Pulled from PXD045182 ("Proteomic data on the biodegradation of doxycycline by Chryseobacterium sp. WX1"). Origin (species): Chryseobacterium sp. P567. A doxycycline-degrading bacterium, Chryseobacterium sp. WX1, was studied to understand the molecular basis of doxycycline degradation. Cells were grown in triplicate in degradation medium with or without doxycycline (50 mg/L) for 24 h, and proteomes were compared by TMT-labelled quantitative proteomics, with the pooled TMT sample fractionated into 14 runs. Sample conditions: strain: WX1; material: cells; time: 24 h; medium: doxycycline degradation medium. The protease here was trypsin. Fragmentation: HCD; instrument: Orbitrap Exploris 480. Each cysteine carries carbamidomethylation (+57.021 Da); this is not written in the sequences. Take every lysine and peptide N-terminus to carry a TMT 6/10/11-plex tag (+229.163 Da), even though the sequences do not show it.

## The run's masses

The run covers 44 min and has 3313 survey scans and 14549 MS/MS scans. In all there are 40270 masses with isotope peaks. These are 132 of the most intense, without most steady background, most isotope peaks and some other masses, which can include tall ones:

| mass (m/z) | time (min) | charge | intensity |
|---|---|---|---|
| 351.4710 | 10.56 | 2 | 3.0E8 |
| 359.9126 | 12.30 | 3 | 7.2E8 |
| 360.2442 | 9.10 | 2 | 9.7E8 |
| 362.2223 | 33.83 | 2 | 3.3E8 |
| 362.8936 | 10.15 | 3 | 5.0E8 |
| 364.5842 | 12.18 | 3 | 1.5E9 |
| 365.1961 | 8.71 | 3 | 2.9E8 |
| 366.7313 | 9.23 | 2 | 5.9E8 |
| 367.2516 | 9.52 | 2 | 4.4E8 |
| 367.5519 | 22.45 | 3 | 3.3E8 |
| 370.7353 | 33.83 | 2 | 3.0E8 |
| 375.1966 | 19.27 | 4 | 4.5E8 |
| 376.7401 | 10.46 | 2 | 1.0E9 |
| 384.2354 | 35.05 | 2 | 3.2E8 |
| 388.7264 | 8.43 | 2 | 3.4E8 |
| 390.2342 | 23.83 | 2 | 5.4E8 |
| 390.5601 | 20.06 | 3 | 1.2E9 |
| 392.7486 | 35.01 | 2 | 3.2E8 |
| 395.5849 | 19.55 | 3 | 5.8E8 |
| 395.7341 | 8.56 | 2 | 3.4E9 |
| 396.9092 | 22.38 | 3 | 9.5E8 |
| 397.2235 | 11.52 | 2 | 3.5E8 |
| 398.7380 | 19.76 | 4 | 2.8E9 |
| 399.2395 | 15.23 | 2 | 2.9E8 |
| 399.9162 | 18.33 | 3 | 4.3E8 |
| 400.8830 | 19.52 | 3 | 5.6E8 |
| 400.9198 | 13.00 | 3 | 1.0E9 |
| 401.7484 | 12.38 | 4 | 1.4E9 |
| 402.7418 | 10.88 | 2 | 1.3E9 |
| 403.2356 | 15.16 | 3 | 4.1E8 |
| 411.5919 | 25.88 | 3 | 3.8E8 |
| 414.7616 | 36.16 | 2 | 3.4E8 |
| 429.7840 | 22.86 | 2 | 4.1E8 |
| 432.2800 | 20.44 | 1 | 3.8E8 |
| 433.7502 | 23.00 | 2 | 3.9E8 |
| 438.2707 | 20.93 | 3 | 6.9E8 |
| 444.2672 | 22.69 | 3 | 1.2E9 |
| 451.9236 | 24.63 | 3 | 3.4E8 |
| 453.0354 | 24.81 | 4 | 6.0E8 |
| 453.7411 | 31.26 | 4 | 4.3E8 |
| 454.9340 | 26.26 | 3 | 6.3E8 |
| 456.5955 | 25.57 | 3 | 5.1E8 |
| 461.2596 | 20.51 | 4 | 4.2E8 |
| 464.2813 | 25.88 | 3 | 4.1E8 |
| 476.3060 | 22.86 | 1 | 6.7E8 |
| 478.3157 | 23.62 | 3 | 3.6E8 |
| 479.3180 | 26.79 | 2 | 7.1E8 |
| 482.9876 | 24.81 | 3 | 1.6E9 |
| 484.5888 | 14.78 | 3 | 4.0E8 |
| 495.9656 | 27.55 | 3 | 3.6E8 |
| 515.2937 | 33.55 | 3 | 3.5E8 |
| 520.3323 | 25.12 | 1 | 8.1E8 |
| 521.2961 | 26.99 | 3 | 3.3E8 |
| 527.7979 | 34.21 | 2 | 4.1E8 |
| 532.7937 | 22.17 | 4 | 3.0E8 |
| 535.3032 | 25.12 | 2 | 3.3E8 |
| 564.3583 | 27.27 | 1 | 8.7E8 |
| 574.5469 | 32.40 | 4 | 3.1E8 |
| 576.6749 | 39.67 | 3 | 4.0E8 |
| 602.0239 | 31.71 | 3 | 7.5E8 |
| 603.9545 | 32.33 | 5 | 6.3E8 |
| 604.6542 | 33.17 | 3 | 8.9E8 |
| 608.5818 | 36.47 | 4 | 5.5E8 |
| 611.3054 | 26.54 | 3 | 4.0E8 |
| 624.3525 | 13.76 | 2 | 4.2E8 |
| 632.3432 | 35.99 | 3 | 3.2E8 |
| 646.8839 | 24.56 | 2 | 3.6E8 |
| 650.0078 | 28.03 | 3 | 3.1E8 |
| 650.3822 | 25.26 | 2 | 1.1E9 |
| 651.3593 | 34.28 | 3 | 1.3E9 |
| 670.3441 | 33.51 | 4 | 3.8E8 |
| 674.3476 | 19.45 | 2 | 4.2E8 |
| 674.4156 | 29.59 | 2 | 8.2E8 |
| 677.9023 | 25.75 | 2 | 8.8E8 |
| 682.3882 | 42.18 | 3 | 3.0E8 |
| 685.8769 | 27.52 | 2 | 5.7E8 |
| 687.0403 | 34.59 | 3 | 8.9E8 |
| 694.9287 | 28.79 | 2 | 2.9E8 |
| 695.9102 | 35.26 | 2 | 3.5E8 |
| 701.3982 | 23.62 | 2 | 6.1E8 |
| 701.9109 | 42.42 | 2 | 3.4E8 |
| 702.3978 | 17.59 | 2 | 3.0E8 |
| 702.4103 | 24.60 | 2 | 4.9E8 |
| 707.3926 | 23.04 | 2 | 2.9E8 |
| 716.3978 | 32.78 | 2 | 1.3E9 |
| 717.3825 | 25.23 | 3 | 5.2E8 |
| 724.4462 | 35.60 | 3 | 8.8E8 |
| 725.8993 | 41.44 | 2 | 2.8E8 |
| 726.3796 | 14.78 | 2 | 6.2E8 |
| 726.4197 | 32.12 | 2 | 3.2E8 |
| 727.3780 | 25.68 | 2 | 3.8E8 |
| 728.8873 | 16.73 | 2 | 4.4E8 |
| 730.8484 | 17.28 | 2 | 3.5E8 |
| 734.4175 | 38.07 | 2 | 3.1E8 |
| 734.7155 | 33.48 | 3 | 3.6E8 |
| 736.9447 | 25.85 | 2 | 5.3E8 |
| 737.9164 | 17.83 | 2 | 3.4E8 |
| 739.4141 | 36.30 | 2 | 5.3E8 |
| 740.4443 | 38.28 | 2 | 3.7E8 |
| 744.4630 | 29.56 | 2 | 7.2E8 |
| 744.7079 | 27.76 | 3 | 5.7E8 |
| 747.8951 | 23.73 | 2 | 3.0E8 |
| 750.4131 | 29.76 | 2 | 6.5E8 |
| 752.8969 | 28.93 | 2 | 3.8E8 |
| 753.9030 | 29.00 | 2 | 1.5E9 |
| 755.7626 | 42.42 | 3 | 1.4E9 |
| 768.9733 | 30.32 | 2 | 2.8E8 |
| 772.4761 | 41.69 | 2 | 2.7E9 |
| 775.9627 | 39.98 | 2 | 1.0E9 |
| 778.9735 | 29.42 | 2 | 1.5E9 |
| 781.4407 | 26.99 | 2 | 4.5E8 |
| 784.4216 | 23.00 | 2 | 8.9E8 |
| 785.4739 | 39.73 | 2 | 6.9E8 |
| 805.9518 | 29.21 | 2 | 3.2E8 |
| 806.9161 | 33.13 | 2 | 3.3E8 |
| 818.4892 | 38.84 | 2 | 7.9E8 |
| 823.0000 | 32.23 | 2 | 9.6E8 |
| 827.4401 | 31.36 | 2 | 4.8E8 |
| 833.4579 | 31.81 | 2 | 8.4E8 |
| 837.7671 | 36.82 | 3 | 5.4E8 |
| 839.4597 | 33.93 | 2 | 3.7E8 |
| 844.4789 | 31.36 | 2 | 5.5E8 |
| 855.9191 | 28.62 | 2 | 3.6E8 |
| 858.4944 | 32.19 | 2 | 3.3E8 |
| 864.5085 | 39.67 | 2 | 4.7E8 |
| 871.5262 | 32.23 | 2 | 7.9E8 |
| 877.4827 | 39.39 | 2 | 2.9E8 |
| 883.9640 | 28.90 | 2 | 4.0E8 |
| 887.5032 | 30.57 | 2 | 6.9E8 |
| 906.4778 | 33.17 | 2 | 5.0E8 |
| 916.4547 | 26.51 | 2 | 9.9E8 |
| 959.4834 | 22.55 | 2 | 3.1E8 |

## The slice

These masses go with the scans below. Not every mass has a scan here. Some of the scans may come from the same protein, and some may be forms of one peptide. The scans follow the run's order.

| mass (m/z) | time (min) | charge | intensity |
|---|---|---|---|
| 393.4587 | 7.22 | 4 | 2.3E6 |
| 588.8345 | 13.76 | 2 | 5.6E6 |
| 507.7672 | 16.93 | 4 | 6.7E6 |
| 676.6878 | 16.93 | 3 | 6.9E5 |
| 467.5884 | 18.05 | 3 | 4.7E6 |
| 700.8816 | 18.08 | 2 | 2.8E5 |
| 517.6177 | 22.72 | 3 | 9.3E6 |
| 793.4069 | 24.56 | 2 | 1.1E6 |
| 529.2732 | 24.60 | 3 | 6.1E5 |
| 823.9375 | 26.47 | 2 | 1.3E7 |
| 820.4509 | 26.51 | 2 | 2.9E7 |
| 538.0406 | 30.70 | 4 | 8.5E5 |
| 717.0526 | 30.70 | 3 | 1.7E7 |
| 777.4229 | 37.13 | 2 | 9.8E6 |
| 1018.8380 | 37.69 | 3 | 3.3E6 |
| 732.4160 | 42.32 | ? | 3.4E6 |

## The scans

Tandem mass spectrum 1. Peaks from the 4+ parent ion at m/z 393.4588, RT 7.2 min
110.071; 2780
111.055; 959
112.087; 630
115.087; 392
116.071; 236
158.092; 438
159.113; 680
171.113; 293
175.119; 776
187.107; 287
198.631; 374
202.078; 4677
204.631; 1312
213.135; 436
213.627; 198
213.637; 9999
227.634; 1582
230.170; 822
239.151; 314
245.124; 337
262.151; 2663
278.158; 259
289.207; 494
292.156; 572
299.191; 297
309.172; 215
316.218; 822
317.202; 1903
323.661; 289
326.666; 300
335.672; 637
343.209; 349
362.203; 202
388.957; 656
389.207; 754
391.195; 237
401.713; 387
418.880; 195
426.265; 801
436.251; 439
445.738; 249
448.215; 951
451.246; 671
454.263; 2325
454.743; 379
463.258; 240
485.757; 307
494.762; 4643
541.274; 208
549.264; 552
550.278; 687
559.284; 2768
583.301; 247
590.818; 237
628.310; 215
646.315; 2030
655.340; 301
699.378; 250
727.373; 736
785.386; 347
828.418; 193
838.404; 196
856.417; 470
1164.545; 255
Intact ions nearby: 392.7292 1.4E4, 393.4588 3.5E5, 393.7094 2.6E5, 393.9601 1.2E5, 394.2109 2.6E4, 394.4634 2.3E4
Peak labels: 175.12 y1; 262.15 y2; 391.20 y3; 448.22 y4; 549.26 y5; 646.32 y6; 323.66 y6 2+; 401.71 y7 2+; 451.25 y8 2+; 494.76 y9 2+; 559.28 y10 2+; 418.88 y11 3+; 317.20 b1; 454.26 b2; 227.63 b2 2+; 583.30 b3; 292.16 b3 2+; 335.67 b4 2+; 463.26 b6 2+; 309.17 b6 3+; 590.82 b9 2+; 655.34 b10 2+; 158.09 y1-NH3; 245.12 y2-NH3; 628.31 y6-H2O; 785.39 y7-NH3; 485.76 y9-H2O 2+; 550.28 y10-H2O 2+; 436.25 b2-H2O; 326.67 b4-H2O 2+; 454.74 b6-NH3 2+; 289.21 a1; 426.27 a2; 388.96 prec-H2O 4+; 159.11 internal-SV-CO; 187.11 internal-SV; 343.21 internal-SVR; 110.07 imm. H; 112.09 imm. R-NH3; 230.17 whole tag; 389.21 prec-H2O 4+ M+1
Peptide call: SHESVRPTGESR
Est. probability: 0.99
Protein: Glycoside hydrolase family 97 protein (EU348_09380, A0A411DLZ4, Chryseobacterium indologenes)

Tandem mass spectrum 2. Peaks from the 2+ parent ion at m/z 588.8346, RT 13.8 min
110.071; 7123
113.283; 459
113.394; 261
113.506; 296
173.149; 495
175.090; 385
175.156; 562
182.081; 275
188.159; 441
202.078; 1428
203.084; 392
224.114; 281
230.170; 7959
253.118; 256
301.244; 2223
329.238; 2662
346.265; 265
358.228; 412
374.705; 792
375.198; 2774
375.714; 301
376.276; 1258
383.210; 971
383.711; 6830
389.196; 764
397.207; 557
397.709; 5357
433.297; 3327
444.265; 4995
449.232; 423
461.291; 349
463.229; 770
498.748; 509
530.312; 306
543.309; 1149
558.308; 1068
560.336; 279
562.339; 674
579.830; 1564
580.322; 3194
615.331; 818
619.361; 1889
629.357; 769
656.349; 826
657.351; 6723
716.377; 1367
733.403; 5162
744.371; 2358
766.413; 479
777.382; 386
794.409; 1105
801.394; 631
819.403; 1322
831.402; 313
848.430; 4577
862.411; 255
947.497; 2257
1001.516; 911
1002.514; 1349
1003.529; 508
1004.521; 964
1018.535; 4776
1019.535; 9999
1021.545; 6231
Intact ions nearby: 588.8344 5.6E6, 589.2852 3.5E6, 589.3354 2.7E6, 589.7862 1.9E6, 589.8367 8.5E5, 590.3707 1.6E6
Peak labels: 376.28 y1; 433.30 y2; 562.34 y3; 619.36 y4; 733.40 y5; 848.43 y6; 329.24 b1; 444.27 b2; 558.31 b3; 615.33 b4; 744.37 b5; 801.39 b6; 716.38 y5-NH3; 831.40 y6-NH3; 301.24 a1; 530.31 a3; 579.83 prec-H2O 2+; 580.32 prec-NH3 2+; 230.17 whole tag
Peptide call: VDNGEGK
Est. probability: 0.99
Protein: DUF1015 domain-containing protein (EU348_21265, A0A411DT80, Chryseobacterium indologenes)

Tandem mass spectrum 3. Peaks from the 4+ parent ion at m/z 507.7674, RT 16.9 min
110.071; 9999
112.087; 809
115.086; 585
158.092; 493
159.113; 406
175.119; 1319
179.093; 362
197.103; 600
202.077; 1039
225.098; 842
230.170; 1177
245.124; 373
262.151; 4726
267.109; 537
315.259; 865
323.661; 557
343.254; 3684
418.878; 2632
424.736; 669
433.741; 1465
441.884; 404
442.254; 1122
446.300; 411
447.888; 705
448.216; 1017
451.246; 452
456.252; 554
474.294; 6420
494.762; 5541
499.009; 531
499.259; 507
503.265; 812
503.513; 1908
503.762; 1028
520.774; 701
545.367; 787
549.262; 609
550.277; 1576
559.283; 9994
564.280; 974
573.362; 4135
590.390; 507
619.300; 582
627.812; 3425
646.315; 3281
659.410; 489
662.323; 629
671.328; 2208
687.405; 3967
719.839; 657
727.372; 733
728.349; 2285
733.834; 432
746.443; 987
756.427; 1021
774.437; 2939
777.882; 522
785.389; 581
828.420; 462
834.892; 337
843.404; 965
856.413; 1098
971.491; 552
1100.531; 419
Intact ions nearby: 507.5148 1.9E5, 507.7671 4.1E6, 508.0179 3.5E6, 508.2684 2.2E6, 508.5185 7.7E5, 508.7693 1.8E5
Relative to scan 1, the neutral mass is about 457.23 Da heavier. Shared peaks include that scan's y4, y5, y6, y6 2+, y8 2+, y9 2+, y10 2+ and y11 3+. Moved by the same mass, divided by the ion's charge: scan 1's b1 to 774.44 (b5 here), b2 2+ to 456.25 (b6 2+ here), b3 2+ to 520.77 (b7 2+ here).
Peak labels: 175.12 y1; 262.15 y2; 448.22 y4; 549.26 y5; 646.32 y6; 323.66 y6 2+; 451.25 y8 2+; 494.76 y9 2+; 559.28 y10 2+; 627.81 y11 2+; 418.88 y11 3+; 671.33 y12 2+; 447.89 y12 3+; 728.35 y13 2+; 777.88 y14 2+; 843.40 y15 2+; 343.25 b1; 474.29 b2; 573.36 b3; 687.41 b4; 774.44 b5; 456.25 b6 2+; 520.77 b7 2+; 158.09 y1-NH3; 245.12 y2-NH3; 785.39 y7-NH3; 971.49 y9-NH3; 1100.53 y10-NH3; 550.28 y10-H2O 2+; 619.30 y11-NH3 2+; 662.32 y12-H2O 2+; 719.84 y13-NH3 2+; 834.89 y15-NH3 2+; 756.43 b5-H2O; 315.26 a1; 446.30 a2; 545.37 a3; 659.41 a4; 746.44 a5; 503.27 prec-H2O 4+; 503.51 prec-NH3 4+; 197.10 internal-SH-CO; 225.10 internal-SH; 267.11 internal-HE; 110.07 imm. H; 112.09 imm. R-NH3; 230.17 whole tag; 503.76 prec-NH3 4+ M+1
Peptide call: IMVNSHESVRPTGESR
Est. probability: 0.99
Protein: Glycoside hydrolase family 97 protein (EU348_09380, A0A411DLZ4, Chryseobacterium indologenes)

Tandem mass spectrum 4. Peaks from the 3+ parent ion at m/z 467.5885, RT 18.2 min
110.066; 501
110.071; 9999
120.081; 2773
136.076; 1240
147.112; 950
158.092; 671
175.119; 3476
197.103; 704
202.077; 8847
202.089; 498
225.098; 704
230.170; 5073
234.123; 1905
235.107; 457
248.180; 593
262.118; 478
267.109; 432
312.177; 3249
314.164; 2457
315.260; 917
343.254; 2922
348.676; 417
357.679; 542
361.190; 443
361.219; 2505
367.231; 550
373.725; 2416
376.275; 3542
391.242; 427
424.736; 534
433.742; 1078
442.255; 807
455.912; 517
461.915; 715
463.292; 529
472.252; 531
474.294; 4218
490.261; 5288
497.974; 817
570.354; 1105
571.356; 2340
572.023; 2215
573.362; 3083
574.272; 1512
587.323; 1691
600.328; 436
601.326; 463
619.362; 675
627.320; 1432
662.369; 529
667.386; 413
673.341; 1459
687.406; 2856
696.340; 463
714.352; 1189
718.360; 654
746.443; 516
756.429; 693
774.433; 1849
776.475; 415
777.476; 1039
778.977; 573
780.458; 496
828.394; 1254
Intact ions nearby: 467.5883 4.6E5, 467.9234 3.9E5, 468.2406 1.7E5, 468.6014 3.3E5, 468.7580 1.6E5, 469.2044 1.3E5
Compared with scan 3, this peptide measures about 627.30 Da lighter. Shared peaks include scan 3's b1, b2, b3, b4, b5 and y1. Shifted by that mass, divided by the ion's charge: scan 3's y11 2+ to 314.16 (y5 2+ here), y12 2+ to 357.68 (y6 2+ here).
Peak labels: 175.12 y1; 361.22 y3; 490.26 y4; 627.32 y5; 314.16 y5 2+; 714.35 y6; 357.68 y6 2+; 828.39 y7; 343.25 b1; 474.29 b2; 573.36 b3; 687.41 b4; 774.43 b5; 158.09 y1-NH3; 472.25 y4-H2O; 696.34 y6-H2O; 348.68 y6-H2O 2+; 756.43 b5-H2O; 315.26 a1; 746.44 a5; 461.92 prec-NH3 3+; 197.10 internal-SH-CO; 225.10 internal-SH; 267.11 internal-HE; 110.07 imm. H; 230.17 whole tag
Peptide call: IMVNSHESVR
Est. probability: 0.99
Protein: Glycoside hydrolase family 97 protein (EU348_09380, A0A411DLZ4, Chryseobacterium indologenes)

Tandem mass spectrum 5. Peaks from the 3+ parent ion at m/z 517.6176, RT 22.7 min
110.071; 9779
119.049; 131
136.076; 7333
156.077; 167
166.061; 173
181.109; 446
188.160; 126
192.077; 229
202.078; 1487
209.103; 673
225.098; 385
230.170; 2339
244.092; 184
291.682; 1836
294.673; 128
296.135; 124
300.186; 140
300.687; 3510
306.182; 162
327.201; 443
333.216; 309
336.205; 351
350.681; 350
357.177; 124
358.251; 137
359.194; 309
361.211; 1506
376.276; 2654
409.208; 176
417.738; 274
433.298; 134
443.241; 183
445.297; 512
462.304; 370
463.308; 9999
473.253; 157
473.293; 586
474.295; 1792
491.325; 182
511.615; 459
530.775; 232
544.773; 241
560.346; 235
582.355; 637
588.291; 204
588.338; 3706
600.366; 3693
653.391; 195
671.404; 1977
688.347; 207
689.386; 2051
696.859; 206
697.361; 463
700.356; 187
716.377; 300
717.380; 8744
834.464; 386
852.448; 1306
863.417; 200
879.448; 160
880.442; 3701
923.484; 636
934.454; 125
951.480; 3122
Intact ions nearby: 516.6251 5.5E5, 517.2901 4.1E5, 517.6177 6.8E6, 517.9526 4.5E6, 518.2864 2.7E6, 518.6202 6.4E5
Peak labels: 376.28 y1; 463.31 y2; 600.37 y3; 300.69 y3 2+; 671.40 y4; 336.21 y4 2+; 834.46 y5; 417.74 y5 2+; 361.21 b1; 474.30 b2; 588.34 b3; 717.38 b4; 880.44 b5; 951.48 b6; 544.77 b7 2+; 588.29 b8 2+; 445.30 y2-H2O; 582.36 y3-H2O; 291.68 y3-H2O 2+; 653.39 y4-H2O; 327.20 y4-H2O 2+; 473.25 y6-H2O 2+; 700.36 b4-NH3; 863.42 b5-NH3; 934.45 b6-NH3; 333.22 a1; 560.35 a3; 689.39 a4; 852.45 a5; 923.48 a6; 511.62 prec-H2O 3+; 181.11 internal-AH-CO; 209.10 internal-AH; 225.10 internal-HS; 244.09 internal-NE; 296.14 internal-AHS; 357.18 internal-LNE; 110.07 imm. H; 136.08 imm. Y; 230.17 whole tag
Peptide call: MLNEYAHSK
Est. probability: 0.99
Protein: Glycoside hydrolase family 97 protein (EU348_09380, A0A411DLZ4, Chryseobacterium indologenes)

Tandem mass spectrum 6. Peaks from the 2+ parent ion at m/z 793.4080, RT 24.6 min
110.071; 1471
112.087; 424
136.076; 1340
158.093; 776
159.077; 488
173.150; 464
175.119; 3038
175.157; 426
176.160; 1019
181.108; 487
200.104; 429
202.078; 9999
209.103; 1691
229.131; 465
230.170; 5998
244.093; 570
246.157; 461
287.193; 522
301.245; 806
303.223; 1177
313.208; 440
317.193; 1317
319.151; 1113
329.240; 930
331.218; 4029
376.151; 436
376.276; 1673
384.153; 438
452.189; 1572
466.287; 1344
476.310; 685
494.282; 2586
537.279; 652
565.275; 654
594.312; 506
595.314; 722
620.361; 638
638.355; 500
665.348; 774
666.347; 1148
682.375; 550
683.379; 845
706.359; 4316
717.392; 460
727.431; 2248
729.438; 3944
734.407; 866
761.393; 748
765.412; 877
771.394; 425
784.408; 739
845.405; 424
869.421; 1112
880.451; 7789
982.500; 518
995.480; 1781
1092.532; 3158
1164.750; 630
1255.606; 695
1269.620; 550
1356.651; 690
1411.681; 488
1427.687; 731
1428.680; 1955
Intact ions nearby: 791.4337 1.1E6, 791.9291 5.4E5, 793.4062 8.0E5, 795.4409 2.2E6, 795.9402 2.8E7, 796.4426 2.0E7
Peak labels: 175.12 y1; 246.16 y2; 317.19 y3; 717.39 y7; 880.45 y8; 995.48 y9; 1092.53 y10; 1255.61 y11; 331.22 b1; 494.28 b2; 706.36 b4; 869.42 b5; 982.50 b6; 1269.62 b9; 158.09 y1-NH3; 229.13 y2-NH3; 303.22 a1; 466.29 a2; 784.41 prec-H2O 2+; 159.08 internal-SA; 376.15 internal-YPN[Deamidated]; 112.09 imm. R-NH3; 136.08 imm. Y; 230.17 whole tag
Peptide call: TYPN[Deamidated]YISAEAAR
Est. probability: 0.99
Protein: Glycoside hydrolase family 97 protein (EU348_09380, A0A411DLZ4, Chryseobacterium indologenes)

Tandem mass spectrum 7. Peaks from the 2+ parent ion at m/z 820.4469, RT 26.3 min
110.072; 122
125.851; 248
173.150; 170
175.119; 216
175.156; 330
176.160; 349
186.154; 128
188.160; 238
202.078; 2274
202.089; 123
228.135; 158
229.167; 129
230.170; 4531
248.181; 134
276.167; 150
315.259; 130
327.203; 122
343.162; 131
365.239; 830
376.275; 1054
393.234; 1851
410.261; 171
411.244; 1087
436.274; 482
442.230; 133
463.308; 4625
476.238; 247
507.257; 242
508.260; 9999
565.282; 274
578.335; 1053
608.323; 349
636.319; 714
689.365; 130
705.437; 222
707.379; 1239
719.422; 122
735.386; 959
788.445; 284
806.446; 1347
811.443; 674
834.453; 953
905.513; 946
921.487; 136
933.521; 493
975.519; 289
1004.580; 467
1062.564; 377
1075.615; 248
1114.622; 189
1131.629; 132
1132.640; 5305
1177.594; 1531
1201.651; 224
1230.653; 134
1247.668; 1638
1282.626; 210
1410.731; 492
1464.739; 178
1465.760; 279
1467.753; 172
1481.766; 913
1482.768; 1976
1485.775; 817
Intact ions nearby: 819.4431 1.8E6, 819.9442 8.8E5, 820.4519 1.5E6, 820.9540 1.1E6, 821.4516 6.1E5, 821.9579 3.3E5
Peak labels: 376.28 y1; 463.31 y2; 578.34 y3; 707.38 y4; 806.45 y5; 905.51 y6; 1004.58 y7; 1075.62 y8; 1132.64 y9; 1247.67 y10; 393.23 b1; 508.26 b2; 565.28 b3; 636.32 b4; 735.39 b5; 834.45 b6; 933.52 b7; 1062.56 b8; 1177.59 b9; 689.37 y4-H2O; 1114.62 y9-H2O; 365.24 a1; 608.32 a4; 811.44 prec-H2O 2+; 228.14 internal-GAV; 327.20 internal-GAVV; 343.16 internal-N[Deamidated]GAV; 230.17 whole tag
Peptide call: YN[Deamidated]GAVVVEDSK
Est. probability: 0.99
Protein: Glycoside hydrolase family 97 protein (EU348_09380, A0A411DLZ4, Chryseobacterium indologenes)

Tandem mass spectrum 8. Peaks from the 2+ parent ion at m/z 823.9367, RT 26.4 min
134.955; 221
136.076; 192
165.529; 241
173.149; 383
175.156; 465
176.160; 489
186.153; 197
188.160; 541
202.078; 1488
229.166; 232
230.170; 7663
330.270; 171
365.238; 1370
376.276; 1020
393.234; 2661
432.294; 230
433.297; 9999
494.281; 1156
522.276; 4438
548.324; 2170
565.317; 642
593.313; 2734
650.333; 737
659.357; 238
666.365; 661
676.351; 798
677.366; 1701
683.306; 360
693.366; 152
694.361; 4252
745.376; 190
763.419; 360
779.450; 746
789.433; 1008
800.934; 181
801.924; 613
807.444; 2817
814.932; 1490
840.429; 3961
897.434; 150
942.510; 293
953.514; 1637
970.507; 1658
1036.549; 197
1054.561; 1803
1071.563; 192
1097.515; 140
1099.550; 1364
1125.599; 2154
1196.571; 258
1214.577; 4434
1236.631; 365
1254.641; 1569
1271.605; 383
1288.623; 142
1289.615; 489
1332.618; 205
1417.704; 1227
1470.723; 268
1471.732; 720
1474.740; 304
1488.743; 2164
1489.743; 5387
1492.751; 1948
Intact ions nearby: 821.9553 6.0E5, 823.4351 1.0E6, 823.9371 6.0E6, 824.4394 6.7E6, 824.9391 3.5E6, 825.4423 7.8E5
Peak labels: 376.28 y1; 433.30 y2; 548.32 y3; 677.37 y4; 840.43 y5; 953.51 y6; 1054.56 y7; 1125.60 y8; 1254.64 y9; 393.23 b1; 522.28 b2; 593.31 b3; 694.36 b4; 807.44 b5; 970.51 b6; 1099.55 b7; 1214.58 b8; 1271.61 b9; 659.36 y4-H2O; 1036.55 y7-H2O; 1236.63 y9-H2O; 676.35 b4-H2O; 789.43 b5-H2O; 1196.57 b8-H2O; 365.24 a1; 494.28 a2; 565.32 a3; 666.37 a4; 779.45 a5; 942.51 a6; 814.93 prec-H2O 2+; 136.08 imm. Y; 230.17 whole tag
Peptide call: YEATIYEDGK
Est. probability: 0.99
Protein: Glycoside hydrolase family 97 protein (EU348_09380, A0A411DLZ4, Chryseobacterium indologenes)

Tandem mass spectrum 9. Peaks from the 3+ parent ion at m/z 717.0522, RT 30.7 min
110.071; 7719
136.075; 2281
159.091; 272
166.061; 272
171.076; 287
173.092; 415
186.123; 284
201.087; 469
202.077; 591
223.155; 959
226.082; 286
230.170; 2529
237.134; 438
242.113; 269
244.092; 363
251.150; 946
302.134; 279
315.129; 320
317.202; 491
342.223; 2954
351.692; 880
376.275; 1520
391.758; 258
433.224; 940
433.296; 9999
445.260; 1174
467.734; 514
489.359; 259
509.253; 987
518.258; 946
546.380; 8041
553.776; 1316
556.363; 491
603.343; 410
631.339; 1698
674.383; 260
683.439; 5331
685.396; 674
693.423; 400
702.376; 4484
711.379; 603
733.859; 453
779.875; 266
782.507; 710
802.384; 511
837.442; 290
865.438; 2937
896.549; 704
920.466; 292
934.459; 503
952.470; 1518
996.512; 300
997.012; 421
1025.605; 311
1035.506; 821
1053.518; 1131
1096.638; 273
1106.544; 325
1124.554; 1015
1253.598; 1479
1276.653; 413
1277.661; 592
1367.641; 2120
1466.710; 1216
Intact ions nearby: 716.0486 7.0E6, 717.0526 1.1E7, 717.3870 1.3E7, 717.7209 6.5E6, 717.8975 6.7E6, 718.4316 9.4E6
Peak labels: 376.28 y1; 433.30 y2; 546.38 y3; 683.44 y4; 342.22 y4 2+; 782.51 y5; 391.76 y5 2+; 896.55 y6; 1096.64 y8; 317.20 b1; 445.26 b2; 631.34 b3; 702.38 b4; 865.44 b5; 952.47 b6; 1053.52 b7; 1124.55 b8; 1253.60 b9; 1367.64 b10; 1466.71 b11; 802.38 b12 2+; 934.46 b6-H2O; 1035.51 b7-H2O; 1106.54 b8-H2O; 603.34 a3; 674.38 a4; 837.44 a5; 711.38 prec-NH3 3+; 173.09 internal-TA; 201.09 internal-AE; 223.16 internal-HL-CO; 226.08 internal-EN-H2O; 237.13 internal-VH; 244.09 internal-EN; 251.15 internal-HL; 302.13 internal-TAE; 315.13 internal-AEN; 110.07 imm. H; 136.08 imm. Y; 159.09 imm. W; 230.17 whole tag
Peptide call: SQWAYSTAENVHLGK
Est. probability: 0.99
Protein: Glycoside hydrolase family 97 protein (EU348_09380, A0A411DLZ4, Chryseobacterium indologenes)

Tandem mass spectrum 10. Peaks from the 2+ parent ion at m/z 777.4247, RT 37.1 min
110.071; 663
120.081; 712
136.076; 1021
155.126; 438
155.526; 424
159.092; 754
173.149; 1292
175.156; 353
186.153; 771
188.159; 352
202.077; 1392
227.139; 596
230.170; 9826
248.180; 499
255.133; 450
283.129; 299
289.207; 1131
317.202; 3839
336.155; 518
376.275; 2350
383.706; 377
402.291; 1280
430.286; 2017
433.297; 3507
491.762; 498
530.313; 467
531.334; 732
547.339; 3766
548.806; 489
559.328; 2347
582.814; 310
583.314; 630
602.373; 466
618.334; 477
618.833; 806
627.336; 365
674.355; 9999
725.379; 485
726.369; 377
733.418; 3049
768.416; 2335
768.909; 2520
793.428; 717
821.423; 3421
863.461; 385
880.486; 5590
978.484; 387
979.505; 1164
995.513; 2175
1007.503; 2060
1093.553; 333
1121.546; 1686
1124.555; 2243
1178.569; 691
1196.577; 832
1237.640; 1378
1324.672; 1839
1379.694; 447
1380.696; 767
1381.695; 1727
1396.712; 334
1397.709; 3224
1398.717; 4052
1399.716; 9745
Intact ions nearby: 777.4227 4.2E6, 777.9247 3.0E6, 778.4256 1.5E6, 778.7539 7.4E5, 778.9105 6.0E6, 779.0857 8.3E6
Peak labels: 376.28 y1; 433.30 y2; 547.34 y3; 733.42 y4; 880.49 y5; 995.51 y6; 1124.56 y7; 1237.64 y8; 317.20 b1; 430.29 b2; 559.33 b3; 674.36 b4; 821.42 b5; 1007.50 b6; 1121.55 b7; 1178.57 b8; 530.31 y3-NH3; 863.46 y5-NH3; 978.48 y6-NH3; 289.21 a1; 402.29 a2; 531.33 a3; 793.43 a5; 979.51 a6; 1093.55 a7; 768.42 prec-H2O 2+; 768.91 prec-NH3 2+; 120.08 imm. F; 159.09 imm. W; 230.17 whole tag
Peptide call: SIEDFWNGK
Est. probability: 0.99
Protein: DUF1015 domain-containing protein (EU348_21265, A0A411DT80, Chryseobacterium indologenes)

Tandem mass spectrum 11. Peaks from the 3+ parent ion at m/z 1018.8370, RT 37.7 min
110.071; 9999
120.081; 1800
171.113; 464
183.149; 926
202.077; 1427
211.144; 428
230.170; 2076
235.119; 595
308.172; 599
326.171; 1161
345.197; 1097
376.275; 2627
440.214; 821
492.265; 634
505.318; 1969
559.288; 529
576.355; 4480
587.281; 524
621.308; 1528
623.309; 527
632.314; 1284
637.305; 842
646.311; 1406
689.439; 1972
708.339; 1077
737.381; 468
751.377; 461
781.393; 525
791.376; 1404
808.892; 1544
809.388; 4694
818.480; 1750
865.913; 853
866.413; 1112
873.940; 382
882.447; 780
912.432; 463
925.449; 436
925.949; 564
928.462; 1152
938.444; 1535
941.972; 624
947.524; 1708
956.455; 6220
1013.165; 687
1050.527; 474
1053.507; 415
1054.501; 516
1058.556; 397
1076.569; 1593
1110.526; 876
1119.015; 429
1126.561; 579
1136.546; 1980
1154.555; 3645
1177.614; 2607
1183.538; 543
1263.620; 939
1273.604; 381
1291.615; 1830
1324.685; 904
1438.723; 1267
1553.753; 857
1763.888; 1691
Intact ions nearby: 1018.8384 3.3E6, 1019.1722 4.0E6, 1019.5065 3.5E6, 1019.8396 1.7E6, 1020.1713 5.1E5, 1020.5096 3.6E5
Peak labels: 376.28 y1; 505.32 y2; 576.36 y3; 689.44 y4; 818.48 y5; 947.52 y6; 1076.57 y7; 1177.61 y8; 1324.69 y9; 1438.72 y10; 1553.75 y11; 1763.89 y13; 882.45 y13 2+; 345.20 b1; 492.27 b2; 621.31 b3; 708.34 b4; 809.39 b5; 956.46 b6; 1053.51 b7; 1154.56 b8; 1291.62 b9; 646.31 b9 2+; 751.38 b11 2+; 808.89 b12 2+; 865.91 b13 2+; 1054.50 b16 2+; 1119.02 b17 2+; 1183.54 b18 2+; 1058.56 y7-H2O; 873.94 y13-NH3 2+; 941.97 y14-H2O 2+; 791.38 b5-H2O; 938.44 b6-H2O; 1136.55 b8-H2O; 1273.60 b9-H2O; 637.31 b9-H2O 2+; 781.39 a5; 928.46 a6; 1126.56 a8; 1263.62 a9; 1013.17 prec-NH3 3+; 183.15 internal-PL-CO; 211.14 internal-PL; 235.12 internal-HP; 326.17 internal-PLD; 440.21 internal-PLDN; 587.28 internal-PLDNF; 110.07 imm. H; 120.08 imm. F; 230.17 whole tag; 866.41 b13 2+ M+1
Peptide call: DFESTFPTHPLDNFTQ[Deamidated]EEIAEK
Est. probability: 0.99
Protein: DUF1015 domain-containing protein (EU348_21265, A0A411DT80, Chryseobacterium indologenes)

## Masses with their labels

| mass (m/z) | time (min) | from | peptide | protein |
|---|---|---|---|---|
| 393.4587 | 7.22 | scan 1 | SHESVRPTGESR | Glycoside hydrolase family 97 protein (A0A411DLZ4) |
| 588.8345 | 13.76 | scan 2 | VDNGEGK | DUF1015 domain-containing protein (A0A411DT80) |
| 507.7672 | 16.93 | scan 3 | IMVNSHESVRPTGESR | Glycoside hydrolase family 97 protein (A0A411DLZ4) |
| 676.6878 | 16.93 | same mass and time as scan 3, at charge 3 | IMVNSHESVRPTGESR | Glycoside hydrolase family 97 protein (A0A411DLZ4) |
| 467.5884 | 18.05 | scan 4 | IMVNSHESVR | Glycoside hydrolase family 97 protein (A0A411DLZ4) |
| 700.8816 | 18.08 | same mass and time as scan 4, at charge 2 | IMVNSHESVR | Glycoside hydrolase family 97 protein (A0A411DLZ4) |
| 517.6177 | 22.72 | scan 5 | MLNEYAHSK | Glycoside hydrolase family 97 protein (A0A411DLZ4) |
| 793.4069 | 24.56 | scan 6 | TYPN[Deamidated]YISAEAAR | Glycoside hydrolase family 97 protein (A0A411DLZ4) |
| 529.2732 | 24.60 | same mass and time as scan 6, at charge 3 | TYPN[Deamidated]YISAEAAR | Glycoside hydrolase family 97 protein (A0A411DLZ4) |
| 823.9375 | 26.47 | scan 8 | YEATIYEDGK | Glycoside hydrolase family 97 protein (A0A411DLZ4) |
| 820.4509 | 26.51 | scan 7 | YN[Deamidated]GAVVVEDSK | Glycoside hydrolase family 97 protein (A0A411DLZ4) |
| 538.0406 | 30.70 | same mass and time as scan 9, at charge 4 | SQWAYSTAENVHLGK | Glycoside hydrolase family 97 protein (A0A411DLZ4) |
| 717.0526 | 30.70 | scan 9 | SQWAYSTAENVHLGK | Glycoside hydrolase family 97 protein (A0A411DLZ4) |
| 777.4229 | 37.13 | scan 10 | SIEDFWNGK | DUF1015 domain-containing protein (A0A411DT80) |
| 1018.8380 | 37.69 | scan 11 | DFESTFPTHPLDNFTQ[Deamidated]EEIAEK | DUF1015 domain-containing protein (A0A411DT80) |
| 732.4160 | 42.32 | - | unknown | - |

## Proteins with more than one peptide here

- Scans 1, 3, 4, 5, 6, 7, 8 and 9: 8 peptides of Glycoside hydrolase family 97 protein (EU348_09380, A0A411DLZ4, Chryseobacterium indologenes). These scans cover residues 47-57, 331-345, 413-421, 493-520 and 667-676 of its 718 residues.
- Scans 2, 10 and 11: 3 peptides of DUF1015 domain-containing protein (EU348_21265, A0A411DT80, Chryseobacterium indologenes). These scans cover residues 15-36, 106-114 and 363-369 of its 414 residues.